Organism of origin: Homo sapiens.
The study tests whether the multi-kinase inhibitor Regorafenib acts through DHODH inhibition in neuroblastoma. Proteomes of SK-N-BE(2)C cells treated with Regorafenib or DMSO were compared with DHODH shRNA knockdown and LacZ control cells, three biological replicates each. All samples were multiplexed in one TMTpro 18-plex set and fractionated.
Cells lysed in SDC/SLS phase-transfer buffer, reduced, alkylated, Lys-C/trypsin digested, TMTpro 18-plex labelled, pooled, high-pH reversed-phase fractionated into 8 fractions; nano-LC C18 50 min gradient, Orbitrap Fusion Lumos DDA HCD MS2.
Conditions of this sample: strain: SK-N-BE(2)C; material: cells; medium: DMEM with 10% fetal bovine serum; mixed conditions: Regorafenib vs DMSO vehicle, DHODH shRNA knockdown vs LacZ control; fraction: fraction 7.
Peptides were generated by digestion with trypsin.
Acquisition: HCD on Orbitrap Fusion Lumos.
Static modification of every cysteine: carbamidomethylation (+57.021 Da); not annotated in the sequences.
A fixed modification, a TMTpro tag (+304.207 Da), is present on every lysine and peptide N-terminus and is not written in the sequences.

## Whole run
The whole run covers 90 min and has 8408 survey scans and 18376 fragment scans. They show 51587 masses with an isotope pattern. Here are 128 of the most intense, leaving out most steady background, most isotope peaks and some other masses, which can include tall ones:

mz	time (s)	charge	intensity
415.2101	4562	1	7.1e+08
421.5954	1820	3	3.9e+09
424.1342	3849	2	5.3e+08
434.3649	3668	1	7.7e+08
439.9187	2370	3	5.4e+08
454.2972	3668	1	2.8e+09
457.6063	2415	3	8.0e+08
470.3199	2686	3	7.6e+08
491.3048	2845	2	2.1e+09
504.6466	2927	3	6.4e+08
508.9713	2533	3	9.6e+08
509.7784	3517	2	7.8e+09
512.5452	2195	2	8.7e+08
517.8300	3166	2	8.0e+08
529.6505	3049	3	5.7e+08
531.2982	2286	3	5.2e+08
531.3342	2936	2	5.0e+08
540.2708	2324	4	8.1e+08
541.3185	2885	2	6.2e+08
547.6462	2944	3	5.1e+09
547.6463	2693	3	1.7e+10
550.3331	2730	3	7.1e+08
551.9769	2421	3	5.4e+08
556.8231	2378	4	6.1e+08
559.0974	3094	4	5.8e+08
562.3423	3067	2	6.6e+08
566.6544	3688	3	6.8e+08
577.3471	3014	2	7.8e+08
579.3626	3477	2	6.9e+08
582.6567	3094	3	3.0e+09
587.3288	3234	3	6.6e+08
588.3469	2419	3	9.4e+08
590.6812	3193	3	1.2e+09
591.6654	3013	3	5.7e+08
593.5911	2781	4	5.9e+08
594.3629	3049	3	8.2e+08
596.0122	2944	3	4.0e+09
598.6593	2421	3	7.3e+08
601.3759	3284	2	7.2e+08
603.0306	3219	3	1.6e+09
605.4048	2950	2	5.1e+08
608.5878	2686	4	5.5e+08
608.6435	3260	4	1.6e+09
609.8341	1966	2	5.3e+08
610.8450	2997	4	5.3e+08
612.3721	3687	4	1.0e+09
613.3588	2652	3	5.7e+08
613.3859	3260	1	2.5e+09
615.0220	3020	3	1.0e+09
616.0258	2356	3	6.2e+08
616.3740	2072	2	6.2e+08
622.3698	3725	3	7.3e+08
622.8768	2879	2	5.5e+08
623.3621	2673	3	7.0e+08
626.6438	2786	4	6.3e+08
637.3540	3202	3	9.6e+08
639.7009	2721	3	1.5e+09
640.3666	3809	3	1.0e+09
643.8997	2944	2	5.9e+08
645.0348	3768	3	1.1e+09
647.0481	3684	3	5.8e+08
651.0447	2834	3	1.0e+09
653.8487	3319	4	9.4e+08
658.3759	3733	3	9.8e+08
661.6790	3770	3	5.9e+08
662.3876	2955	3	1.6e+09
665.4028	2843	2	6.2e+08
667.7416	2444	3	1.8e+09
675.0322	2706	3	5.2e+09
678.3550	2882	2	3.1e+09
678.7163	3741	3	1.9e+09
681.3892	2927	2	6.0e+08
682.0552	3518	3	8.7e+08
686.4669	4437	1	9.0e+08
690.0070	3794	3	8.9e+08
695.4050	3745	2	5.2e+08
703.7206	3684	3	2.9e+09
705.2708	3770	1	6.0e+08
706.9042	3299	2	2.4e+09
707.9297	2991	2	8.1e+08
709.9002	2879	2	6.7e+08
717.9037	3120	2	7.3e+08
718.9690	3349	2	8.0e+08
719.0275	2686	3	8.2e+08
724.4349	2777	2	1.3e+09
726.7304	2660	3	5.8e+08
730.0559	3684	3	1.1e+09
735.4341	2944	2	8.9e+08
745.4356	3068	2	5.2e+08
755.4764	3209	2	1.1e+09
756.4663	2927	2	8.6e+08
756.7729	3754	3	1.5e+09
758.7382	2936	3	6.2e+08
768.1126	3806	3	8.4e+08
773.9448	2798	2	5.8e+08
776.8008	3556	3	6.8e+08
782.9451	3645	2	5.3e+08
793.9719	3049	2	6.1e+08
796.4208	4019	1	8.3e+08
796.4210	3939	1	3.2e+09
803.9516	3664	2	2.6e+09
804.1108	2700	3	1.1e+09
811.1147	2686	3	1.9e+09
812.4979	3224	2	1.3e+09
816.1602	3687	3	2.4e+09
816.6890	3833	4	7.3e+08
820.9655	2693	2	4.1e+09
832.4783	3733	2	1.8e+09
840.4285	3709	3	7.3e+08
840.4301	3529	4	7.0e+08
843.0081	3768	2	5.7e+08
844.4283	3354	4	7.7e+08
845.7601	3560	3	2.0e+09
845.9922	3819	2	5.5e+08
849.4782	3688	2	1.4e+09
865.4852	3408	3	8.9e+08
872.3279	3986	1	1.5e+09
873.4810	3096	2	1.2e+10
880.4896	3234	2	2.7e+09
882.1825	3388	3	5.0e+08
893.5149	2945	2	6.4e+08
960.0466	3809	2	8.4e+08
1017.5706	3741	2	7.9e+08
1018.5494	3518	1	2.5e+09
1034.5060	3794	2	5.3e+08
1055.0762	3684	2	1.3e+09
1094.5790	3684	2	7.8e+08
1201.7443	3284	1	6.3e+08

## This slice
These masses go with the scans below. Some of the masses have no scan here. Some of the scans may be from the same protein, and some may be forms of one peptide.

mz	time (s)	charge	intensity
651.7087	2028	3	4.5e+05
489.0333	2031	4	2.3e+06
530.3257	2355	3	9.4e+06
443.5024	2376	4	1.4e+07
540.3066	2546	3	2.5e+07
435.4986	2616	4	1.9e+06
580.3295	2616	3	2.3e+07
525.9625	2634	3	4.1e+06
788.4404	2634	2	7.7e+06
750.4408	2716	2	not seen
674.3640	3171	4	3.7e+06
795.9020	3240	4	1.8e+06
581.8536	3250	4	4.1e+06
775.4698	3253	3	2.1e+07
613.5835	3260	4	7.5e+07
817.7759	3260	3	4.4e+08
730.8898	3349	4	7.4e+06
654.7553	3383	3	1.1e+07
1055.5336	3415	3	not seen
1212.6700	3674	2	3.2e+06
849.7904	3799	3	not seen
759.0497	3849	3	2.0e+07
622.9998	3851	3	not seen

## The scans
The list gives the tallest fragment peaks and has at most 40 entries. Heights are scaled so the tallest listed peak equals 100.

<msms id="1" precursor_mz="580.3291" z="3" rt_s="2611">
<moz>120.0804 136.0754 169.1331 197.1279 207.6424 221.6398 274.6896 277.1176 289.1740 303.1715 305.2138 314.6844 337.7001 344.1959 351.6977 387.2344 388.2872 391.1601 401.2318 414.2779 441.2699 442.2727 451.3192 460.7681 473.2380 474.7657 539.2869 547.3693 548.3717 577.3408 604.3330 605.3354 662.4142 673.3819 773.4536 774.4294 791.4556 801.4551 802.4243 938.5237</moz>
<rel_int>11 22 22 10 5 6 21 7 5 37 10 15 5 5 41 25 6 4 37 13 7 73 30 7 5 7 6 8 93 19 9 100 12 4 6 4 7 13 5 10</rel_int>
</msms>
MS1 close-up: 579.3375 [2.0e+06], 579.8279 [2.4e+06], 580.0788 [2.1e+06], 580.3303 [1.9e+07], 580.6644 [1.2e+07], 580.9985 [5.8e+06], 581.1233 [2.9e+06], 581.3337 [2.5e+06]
Proposed peptide: HYPVFENPK (confidence 99%)
Identified fragments:
- immonium F, 120.0804
- immonium Y, 136.0754
- PV-CO internal, 169.1331
- PV internal, 197.1279
- b1++, 221.6398
- y2++, 274.6896
- FE internal, 277.1176
- b2++, 303.1715
- tag ion, 305.2138
- PVF internal, 344.1959
- b3++, 351.6977
- FEN internal, 391.1601
- b4++, 401.2318
- a1, 414.2779
- b1, 442.2727
- y1, 451.3192
- PVFE internal, 473.2380
- b5++, 474.7657
- b6++, 539.2869
- y2, 548.3717
- a2, 577.3408
- b2, 605.3354
- y3, 662.4142
- y4-H2O, 773.4536
- y4-NH3, 774.4294
- y4, 791.4556
- b4, 801.4551
- y5, 938.5237

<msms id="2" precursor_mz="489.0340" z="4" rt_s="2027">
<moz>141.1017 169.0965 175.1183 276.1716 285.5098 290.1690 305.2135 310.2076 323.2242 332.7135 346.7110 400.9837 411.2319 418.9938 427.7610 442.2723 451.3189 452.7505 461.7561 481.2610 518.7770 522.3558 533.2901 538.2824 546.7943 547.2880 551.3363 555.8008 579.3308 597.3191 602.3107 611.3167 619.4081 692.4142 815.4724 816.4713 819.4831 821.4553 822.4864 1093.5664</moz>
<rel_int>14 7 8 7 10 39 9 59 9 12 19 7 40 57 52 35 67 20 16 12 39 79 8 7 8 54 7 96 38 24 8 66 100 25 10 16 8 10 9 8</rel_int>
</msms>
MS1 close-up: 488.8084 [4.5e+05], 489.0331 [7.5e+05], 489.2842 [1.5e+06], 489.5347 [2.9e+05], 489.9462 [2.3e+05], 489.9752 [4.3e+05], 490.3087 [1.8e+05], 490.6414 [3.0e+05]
Proposed peptide: HHIETGGGQLPAK (confidence 99%)
Identified fragments:
- PA-CO internal, 141.1017
- PA internal, 169.0965
- b2++, 290.1690
- tag ion, 305.2135
- y3++, 310.2076
- b3++, 346.7110
- b4++, 411.2319
- b1, 442.2723
- y1, 451.3189
- b5-H2O++, 452.7505
- b5++, 461.7561
- b6-H2O++, 481.2610
- b7++, 518.7770
- y2, 522.3558
- b8-H2O++, 538.2824
- b8++, 547.2880
- a2, 551.3363
- b2, 579.3308
- b9-H2O++, 602.3107
- b9++, 611.3167
- y3, 619.4081
- b3, 692.4142
- b4, 821.4553
- b8, 1093.5664

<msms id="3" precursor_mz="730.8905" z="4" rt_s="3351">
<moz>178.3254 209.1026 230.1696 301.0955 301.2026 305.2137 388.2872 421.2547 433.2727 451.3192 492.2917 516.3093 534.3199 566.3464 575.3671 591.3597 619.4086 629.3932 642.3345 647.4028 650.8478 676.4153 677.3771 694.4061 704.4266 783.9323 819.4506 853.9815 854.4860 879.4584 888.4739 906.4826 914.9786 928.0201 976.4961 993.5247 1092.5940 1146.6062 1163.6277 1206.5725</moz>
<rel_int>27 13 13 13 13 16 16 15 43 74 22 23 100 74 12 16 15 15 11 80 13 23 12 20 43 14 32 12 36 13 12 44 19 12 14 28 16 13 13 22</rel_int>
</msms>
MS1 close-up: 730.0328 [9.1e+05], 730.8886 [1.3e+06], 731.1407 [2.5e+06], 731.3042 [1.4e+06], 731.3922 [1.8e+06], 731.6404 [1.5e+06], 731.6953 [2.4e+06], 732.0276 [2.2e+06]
Proposed peptide: QTIGN[Deamidated]SCGTIGLIHAVANNQDK (confidence 99%)
Identified fragments:
- HA internal, 209.1026
- tag ion, 305.2137
- GLIH internal, 421.2547
- b1, 433.2727
- y1, 451.3192
- b2-H2O, 516.3093
- b2, 534.3199
- y2, 566.3464
- a3, 619.4086
- b3-H2O, 629.3932
- y9-NH3++, 642.3345
- b3, 647.4028
- y9++, 650.8478
- y3-NH3, 677.3771
- y3, 694.4061
- b4, 704.4266
- y12-NH3++, 783.9323
- b5, 819.4506
- b14++, 879.4584
- b6-H2O, 888.4739
- b6, 906.4826
- b15++, 914.9786
- y15++, 928.0201
- y6-NH3, 976.4961
- y6, 993.5247
- y7, 1092.5940
- y8-NH3, 1146.6062
- y8, 1163.6277
- b9-H2O, 1206.5725

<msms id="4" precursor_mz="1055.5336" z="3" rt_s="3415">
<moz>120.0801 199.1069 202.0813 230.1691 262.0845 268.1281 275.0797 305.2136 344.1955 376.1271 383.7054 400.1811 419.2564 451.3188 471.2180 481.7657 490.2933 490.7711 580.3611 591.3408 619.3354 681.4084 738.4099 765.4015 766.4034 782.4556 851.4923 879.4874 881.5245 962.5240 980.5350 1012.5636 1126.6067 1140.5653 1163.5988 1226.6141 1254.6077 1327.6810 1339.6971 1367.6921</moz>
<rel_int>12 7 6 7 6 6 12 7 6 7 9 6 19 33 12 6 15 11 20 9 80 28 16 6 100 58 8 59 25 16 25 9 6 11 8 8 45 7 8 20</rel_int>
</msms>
Proposed peptide: NAEFLTCNIPTSNASNNMVTTEK (confidence 99%)
Identified fragments:
- immonium F, 120.0801
- PT internal, 199.1069
- SN internal, 202.0813
- TC internal, 262.0845
- CN internal, 275.0797
- tag ion, 305.2136
- TCN internal, 376.1271
- PTSN internal, 400.1811
- b1, 419.2564
- y1, 451.3188
- PTSNA internal, 471.2180
- b2, 490.2933
- y2, 580.3611
- a3, 591.3408
- b3, 619.3354
- y3, 681.4084
- a4, 738.4099
- b4, 766.4034
- y4, 782.4556
- a5, 851.4923
- b5, 879.4874
- y5, 881.5245
- b6-H2O, 962.5240
- b6, 980.5350
- y6, 1012.5636
- y7, 1126.6067
- b7, 1140.5653
- a8, 1226.6141
- b8, 1254.6077
- y9, 1327.6810
- a9, 1339.6971
- b9, 1367.6921

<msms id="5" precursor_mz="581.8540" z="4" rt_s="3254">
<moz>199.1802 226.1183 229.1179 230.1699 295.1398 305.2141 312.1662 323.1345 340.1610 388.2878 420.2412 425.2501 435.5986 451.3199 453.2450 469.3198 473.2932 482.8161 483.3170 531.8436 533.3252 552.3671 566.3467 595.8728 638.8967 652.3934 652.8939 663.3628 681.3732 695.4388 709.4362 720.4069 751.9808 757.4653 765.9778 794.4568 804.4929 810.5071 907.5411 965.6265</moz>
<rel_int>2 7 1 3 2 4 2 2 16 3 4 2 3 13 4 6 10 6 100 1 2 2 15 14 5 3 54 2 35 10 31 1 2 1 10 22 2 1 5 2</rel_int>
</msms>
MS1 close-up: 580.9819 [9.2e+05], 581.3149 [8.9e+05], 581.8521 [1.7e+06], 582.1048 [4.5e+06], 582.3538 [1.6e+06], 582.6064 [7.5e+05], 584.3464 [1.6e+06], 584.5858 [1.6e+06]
Proposed peptide: DLKPQNLLIDDK (confidence 99%)
Identified fragments:
- PQ internal, 226.1183
- ID internal, 229.1179
- tag ion, 305.2141
- PQN internal, 340.1610
- b1, 420.2412
- y1, 451.3199
- PQNL internal, 453.2450
- b3++, 483.3170
- b4++, 531.8436
- b2, 533.3252
- y2, 566.3467
- b5++, 595.8728
- b6++, 652.8939
- y3-H2O, 663.3628
- y3, 681.3732
- b7++, 709.4362
- b8-NH3++, 757.4653
- b8++, 765.9778
- y4, 794.4568
- y5, 907.5411
- b3, 965.6265

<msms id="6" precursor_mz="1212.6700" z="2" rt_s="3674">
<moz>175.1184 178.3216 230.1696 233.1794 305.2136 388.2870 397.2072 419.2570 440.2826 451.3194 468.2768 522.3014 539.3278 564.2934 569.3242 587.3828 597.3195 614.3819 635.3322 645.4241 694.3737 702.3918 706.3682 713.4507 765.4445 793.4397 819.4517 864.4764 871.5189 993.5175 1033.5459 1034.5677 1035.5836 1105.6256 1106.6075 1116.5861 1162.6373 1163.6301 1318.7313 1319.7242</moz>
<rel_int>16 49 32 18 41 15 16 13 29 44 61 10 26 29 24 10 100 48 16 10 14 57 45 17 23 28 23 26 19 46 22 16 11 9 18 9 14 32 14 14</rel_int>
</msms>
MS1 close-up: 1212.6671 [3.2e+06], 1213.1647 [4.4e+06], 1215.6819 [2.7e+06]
Proposed peptide: YEPVAEIGVGAYGTVYK (confidence 99%)
Identified fragments:
- tag ion, 305.2136
- EPVA internal, 397.2072
- a1, 440.2826
- y1, 451.3194
- b1, 468.2768
- a2, 569.3242
- b2, 597.3195
- y2, 614.3819
- b3, 694.3737
- y3, 713.4507
- a4, 765.4445
- b4, 793.4397
- b5, 864.4764
- y5, 871.5189
- b6, 993.5175
- y7, 1105.6256
- b7, 1106.6075
- y8, 1162.6373
- b8, 1163.6301
- y10, 1318.7313
- b10, 1319.7242

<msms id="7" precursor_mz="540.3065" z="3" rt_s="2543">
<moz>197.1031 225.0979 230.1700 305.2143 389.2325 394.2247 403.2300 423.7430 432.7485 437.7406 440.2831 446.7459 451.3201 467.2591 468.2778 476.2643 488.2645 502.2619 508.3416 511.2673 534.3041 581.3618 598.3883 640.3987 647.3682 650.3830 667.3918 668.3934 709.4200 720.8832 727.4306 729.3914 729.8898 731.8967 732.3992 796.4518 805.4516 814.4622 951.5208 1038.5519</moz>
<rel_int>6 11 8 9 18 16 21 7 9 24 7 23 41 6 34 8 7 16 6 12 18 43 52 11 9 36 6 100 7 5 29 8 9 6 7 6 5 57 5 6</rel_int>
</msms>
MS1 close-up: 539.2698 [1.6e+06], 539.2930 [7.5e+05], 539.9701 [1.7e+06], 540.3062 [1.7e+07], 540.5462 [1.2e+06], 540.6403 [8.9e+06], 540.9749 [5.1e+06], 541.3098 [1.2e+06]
Proposed peptide: YLSHSEFK (confidence 99%)
Identified fragments:
- SH-CO internal, 197.1031
- SH internal, 225.0979
- tag ion, 305.2143
- b4-H2O++, 394.2247
- b4++, 403.2300
- b5-H2O++, 437.7406
- a1, 440.2831
- b5++, 446.7459
- y1, 451.3201
- y5-H2O++, 467.2591
- b1, 468.2778
- y5++, 476.2643
- b6-H2O++, 502.2619
- b6++, 511.2673
- precursor-H2O+++, 534.3041
- b2, 581.3618
- y2, 598.3883
- a3, 640.3987
- b3-H2O, 650.3830
- b3, 668.3934
- y3-H2O, 709.4200
- y3, 727.4306
- y4-H2O, 796.4518
- b4, 805.4516
- y4, 814.4622
- y5, 951.5208
- y6, 1038.5519

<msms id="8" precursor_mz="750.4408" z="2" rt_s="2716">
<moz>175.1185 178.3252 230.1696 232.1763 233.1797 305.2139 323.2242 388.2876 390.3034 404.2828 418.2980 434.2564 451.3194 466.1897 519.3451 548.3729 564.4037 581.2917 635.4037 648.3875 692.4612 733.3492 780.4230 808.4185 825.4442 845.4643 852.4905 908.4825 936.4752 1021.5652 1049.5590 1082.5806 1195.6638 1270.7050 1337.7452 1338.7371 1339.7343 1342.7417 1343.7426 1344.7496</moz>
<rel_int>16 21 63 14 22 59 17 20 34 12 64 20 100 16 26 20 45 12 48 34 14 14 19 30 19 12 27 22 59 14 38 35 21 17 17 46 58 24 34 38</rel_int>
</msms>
Proposed peptide: LTECQLK (confidence 99%)
Identified fragments:
- tag ion, 305.2139
- a1, 390.3034
- b1, 418.2980
- y1, 451.3194
- b2, 519.3451
- y2, 564.4037
- b3, 648.3875
- y3, 692.4612
- a4, 780.4230
- b4, 808.4185
- y4, 852.4905
- a5, 908.4825
- b5, 936.4752
- a6, 1021.5652
- b6, 1049.5590
- y6, 1082.5806

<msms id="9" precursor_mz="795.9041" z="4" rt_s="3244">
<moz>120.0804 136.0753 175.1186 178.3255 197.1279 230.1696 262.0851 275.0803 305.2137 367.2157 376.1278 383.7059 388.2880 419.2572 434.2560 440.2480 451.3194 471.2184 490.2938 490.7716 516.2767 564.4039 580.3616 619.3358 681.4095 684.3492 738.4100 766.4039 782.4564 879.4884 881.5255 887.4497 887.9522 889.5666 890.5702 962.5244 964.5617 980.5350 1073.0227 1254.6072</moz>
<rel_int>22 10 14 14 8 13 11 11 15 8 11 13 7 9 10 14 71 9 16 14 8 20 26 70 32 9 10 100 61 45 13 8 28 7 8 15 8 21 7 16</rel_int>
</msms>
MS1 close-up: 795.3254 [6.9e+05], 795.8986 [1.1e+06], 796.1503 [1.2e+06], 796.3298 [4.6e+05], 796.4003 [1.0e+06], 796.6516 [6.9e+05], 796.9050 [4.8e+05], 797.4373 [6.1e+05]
Compared with scan 4, the neutral mass is about 16.01 Da heavier. The peaks in common include scan 4's b5, b6, b8, y1, y2, y3, y4 and y5.
Proposed peptide: NAEFLTCNIPTSNASNNM[Oxidation]VTTEK (confidence 90%)
Identified fragments:
- immonium F, 120.0804
- TC internal, 262.0851
- CN internal, 275.0803
- tag ion, 305.2137
- TCN internal, 376.1278
- b1, 419.2572
- y1, 451.3194
- PTSNA internal, 471.2184
- b2, 490.2938
- y2, 580.3616
- b3, 619.3358
- y3, 681.4095
- a4, 738.4100
- b4, 766.4039
- y4, 782.4564
- b5, 879.4884
- y5, 881.5255
- b6-H2O, 962.5244
- y6-CH4SO, 964.5617
- b6, 980.5350
- b8, 1254.6072

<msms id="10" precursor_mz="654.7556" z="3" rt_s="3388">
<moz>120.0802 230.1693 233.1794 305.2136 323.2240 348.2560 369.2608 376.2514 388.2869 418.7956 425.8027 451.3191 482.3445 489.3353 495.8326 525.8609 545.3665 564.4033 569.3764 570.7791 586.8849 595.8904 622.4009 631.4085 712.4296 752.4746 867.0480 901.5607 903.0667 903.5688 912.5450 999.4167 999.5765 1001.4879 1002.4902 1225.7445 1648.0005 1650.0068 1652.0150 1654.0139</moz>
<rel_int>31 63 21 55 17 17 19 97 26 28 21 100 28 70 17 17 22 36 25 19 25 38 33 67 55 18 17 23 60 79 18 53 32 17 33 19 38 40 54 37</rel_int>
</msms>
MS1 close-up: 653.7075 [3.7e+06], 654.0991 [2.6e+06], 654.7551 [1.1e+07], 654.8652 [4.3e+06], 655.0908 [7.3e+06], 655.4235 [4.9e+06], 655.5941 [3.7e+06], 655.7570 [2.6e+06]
Proposed peptide: KLLSSLGGFK (confidence 99%)
Identified fragments:
- immonium F, 120.0802
- tag ion, 305.2136
- b1++, 369.2608
- b2++, 425.8027
- y1, 451.3191
- b3++, 482.3445
- b4++, 525.8609
- b5++, 569.3764
- y4, 712.4296
- y6, 912.5450
- y7, 999.5765
- y9, 1225.7445

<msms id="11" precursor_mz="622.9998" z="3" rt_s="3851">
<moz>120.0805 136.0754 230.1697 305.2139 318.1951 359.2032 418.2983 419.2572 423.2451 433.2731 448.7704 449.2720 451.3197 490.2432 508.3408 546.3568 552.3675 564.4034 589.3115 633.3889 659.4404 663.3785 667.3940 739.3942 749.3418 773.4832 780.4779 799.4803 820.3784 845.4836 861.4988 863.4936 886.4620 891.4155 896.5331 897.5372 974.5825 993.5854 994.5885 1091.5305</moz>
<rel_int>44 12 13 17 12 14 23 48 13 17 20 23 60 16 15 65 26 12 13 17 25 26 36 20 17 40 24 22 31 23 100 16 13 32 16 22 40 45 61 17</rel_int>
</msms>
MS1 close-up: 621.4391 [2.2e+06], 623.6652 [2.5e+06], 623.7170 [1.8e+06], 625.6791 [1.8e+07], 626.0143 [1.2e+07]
Proposed peptide: NPFLSLAACVMPSR (confidence 99%)
Identified fragments:
- immonium F, 120.0805
- tag ion, 305.2139
- y3, 359.2032
- b1, 419.2572
- y4, 490.2432
- y5, 589.3115
- b3, 663.3785
- y6, 749.3418
- y7, 820.3784
- b5-H2O, 845.4836
- b5, 863.4936
- y8, 891.4155
- y10, 1091.5305

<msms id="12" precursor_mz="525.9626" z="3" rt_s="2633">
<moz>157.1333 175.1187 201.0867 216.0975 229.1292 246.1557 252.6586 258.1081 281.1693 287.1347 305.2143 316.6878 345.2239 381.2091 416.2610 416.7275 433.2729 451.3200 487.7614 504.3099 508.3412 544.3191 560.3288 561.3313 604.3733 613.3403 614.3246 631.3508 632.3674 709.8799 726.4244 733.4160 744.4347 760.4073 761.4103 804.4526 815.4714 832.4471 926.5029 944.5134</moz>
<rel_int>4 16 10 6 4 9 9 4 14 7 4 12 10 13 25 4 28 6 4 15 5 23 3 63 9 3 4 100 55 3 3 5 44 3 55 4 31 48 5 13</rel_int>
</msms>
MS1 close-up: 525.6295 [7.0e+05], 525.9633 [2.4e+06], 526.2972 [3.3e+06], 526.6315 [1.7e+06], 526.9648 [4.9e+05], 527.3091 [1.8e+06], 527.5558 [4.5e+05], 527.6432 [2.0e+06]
Proposed peptide: QAGAEALSQAVAR (confidence 99%)
Identified fragments:
- y1, 175.1187
- AE internal, 201.0867
- SQ internal, 216.0975
- y2-NH3, 229.1292
- y2, 246.1557
- GAE internal, 258.1081
- SQA internal, 287.1347
- tag ion, 305.2143
- y3, 345.2239
- y4, 416.2610
- b1, 433.2729
- b2, 504.3099
- y5, 544.3191
- b3, 561.3313
- a4, 604.3733
- y6-H2O, 613.3403
- y6-NH3, 614.3246
- y6, 631.3508
- b4, 632.3674
- y7-H2O, 726.4244
- a5, 733.4160
- y7, 744.4347
- b5, 761.4103
- a6, 804.4526
- y8, 815.4714
- b6, 832.4471
- y9-H2O, 926.5029
- y9, 944.5134

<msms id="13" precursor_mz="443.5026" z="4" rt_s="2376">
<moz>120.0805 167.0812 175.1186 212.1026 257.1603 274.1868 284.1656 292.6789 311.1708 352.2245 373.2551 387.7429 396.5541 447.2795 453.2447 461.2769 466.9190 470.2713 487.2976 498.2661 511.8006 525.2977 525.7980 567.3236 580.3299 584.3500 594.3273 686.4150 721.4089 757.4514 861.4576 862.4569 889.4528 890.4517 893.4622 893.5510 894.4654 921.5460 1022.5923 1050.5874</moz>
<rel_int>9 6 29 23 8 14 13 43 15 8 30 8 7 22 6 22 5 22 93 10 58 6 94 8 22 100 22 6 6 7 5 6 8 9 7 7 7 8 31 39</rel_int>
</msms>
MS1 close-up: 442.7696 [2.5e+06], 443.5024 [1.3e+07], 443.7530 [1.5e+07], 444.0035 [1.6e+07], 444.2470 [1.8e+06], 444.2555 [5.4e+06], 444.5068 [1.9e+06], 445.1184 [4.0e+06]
Proposed peptide: RLEAFEHPNVVR (confidence 99%)
Identified fragments:
- immonium F, 120.0805
- y1, 175.1186
- PN internal, 212.1026
- y2-NH3, 257.1603
- y2, 274.1868
- y5-NH3++, 284.1656
- y5++, 292.6789
- PNV internal, 311.1708
- b3++, 352.2245
- y3, 373.2551
- b4++, 387.7429
- b7+++, 396.5541
- b5++, 461.2769
- b9+++, 466.9190
- y4-NH3, 470.2713
- y4, 487.2976
- b6++, 525.7980
- y5-NH3, 567.3236
- y5, 584.3500
- b7++, 594.3273
- b3-NH3, 686.4150
- y6, 721.4089
- b4-NH3, 757.4514
- a5, 893.5510
- b5, 921.5460
- a6, 1022.5923
- b6, 1050.5874

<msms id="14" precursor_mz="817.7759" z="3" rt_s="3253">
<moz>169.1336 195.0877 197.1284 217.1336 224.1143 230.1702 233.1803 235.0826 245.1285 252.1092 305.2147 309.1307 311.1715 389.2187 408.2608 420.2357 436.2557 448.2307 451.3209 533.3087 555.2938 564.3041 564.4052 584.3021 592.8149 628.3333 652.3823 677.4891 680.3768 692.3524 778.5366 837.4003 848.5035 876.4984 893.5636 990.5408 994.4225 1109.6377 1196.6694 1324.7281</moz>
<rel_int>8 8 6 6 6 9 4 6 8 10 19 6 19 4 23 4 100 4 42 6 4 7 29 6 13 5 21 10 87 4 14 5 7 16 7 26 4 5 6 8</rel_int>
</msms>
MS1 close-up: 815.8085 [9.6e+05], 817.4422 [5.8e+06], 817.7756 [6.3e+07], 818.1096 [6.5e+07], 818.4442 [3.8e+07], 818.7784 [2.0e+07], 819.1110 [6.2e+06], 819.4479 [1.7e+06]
Proposed peptide: MPFPVNHGASSEDTLLK (confidence 99%)
Identified fragments:
- PV-CO internal, 169.1336
- HG internal, 195.0877
- PV internal, 197.1284
- PF-CO internal, 217.1336
- NH-CO internal, 224.1143
- PF internal, 245.1285
- NH internal, 252.1092
- tag ion, 305.2147
- NHG internal, 309.1307
- PVN internal, 311.1715
- a1, 408.2608
- b1, 436.2557
- PVNH internal, 448.2307
- y1, 451.3209
- b2, 533.3087
- b7-H2O++, 555.2938
- b7++, 564.3041
- y2, 564.4052
- b8-NH3++, 584.3021
- b8++, 592.8149
- b9++, 628.3333
- a3, 652.3823
- y3, 677.4891
- b3, 680.3768
- PFPVNH internal, 692.3524
- y4, 778.5366
- b13++, 837.4003
- a5, 848.5035
- b5, 876.4984
- y5, 893.5636
- b6, 990.5408
- y7, 1109.6377
- y8, 1196.6694
- y10, 1324.7281

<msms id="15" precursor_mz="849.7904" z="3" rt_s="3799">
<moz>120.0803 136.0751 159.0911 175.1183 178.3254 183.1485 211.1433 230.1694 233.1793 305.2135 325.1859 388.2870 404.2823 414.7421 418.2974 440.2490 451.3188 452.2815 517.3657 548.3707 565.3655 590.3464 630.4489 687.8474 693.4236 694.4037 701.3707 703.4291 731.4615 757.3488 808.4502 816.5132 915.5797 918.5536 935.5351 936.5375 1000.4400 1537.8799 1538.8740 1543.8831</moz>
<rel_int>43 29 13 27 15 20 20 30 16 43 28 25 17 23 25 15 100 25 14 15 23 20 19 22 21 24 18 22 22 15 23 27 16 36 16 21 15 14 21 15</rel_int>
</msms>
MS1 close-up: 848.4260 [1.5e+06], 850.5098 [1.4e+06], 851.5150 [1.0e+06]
Proposed peptide: LVILDEADAMTQDAQNALRR (confidence 90%)
Identified fragments:
- y1, 175.1183
- tag ion, 305.2135
- y7++, 414.7421
- b1, 418.2974
- b2, 517.3657
- b3, 630.4489
- y12++, 687.8474

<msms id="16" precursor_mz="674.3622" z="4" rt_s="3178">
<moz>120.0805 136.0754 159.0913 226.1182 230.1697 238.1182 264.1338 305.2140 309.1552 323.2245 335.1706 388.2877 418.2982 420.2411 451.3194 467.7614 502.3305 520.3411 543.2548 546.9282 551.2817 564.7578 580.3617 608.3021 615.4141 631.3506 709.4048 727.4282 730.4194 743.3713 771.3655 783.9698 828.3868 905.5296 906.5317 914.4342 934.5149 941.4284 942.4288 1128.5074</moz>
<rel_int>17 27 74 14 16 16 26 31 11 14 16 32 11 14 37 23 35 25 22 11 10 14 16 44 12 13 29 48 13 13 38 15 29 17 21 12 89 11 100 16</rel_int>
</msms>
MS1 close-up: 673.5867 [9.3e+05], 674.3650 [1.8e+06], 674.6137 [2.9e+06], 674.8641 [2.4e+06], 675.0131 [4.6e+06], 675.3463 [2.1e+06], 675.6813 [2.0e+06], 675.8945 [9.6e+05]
Proposed peptide: DMGYGNWISKPQEEK (confidence 99%)
Identified fragments:
- immonium Y, 136.0754
- immonium W, 159.0913
- PQ internal, 226.1182
- tag ion, 305.2140
- b1, 420.2411
- y1, 451.3194
- y5++, 467.7614
- SK-H2O internal, 502.3305
- SK internal, 520.3411
- b2, 551.2817
- y2, 580.3617
- b3, 608.3021
- y3, 709.4048
- y7++, 727.4282
- a4, 743.3713
- b4, 771.3655
- y8++, 783.9698
- b5, 828.3868
- a6, 914.4342
- y5, 934.5149
- b6, 942.4288
- b7, 1128.5074

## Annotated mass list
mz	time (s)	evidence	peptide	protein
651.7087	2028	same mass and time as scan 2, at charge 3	HHIETGGGQLPAK	GCN1
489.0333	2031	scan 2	HHIETGGGQLPAK	GCN1
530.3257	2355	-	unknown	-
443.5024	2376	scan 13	RLEAFEHPNVVR	CDK4
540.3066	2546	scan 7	YLSHSEFK	GCN1
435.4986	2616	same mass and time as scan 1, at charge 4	HYPVFENPK	ADAR
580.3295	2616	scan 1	HYPVFENPK	ADAR
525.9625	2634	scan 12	QAGAEALSQAVAR	GCN1
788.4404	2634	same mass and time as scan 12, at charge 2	QAGAEALSQAVAR	GCN1
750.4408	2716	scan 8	LTECQLK	ADAR
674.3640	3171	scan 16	DMGYGNWISKPQEEK	ADAR
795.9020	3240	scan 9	NAEFLTCNIPTSNASNNM[Oxidation]VTTEK	ADAR
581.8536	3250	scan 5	DLKPQNLLIDDK	CDK1
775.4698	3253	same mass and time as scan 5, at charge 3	DLKPQNLLIDDK	CDK1
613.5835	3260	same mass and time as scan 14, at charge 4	MPFPVNHGASSEDTLLK	UCHL1
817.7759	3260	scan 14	MPFPVNHGASSEDTLLK	UCHL1
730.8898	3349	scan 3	QTIGN[Deamidated]SCGTIGLIHAVANNQDK	UCHL1
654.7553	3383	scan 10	KLLSSLGGFK	GCN1
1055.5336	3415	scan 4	NAEFLTCNIPTSNASNNMVTTEK	ADAR
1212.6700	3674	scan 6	YEPVAEIGVGAYGTVYK	CDK4
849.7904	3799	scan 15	LVILDEADAMTQDAQNALRR	RFC5
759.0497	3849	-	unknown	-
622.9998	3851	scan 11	NPFLSLAACVMPSR	GCN1

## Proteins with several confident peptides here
- Scans 1, 4, 8, 9 and 16: 4 peptides of Double-stranded RNA-specific adenosine deaminase (ADAR, P55265). These scans cover residues 386-408, 496-502, 988-996 and 1205-1219 of its 1226 residues.
- Scans 2, 7, 10, 11 and 12: 5 peptides of Stalled ribosome sensor GCN1 (GCN1, Q92616). These scans cover residues 252-259, 590-599, 899-912, 1177-1189 and 2538-2550 of its 2671 residues.
- Scans 3 and 14: 2 peptides of Ubiquitin carboxyl-terminal hydrolase isozyme L1 (UCHL1, P09936). These scans cover residues 84-105 and 179-195 of its 223 residues.
- Scans 6 and 13: 2 peptides of Cyclin-dependent kinase 4 (CDK4, P11802). These scans cover residues 6-22 and 62-73 of its 303 residues.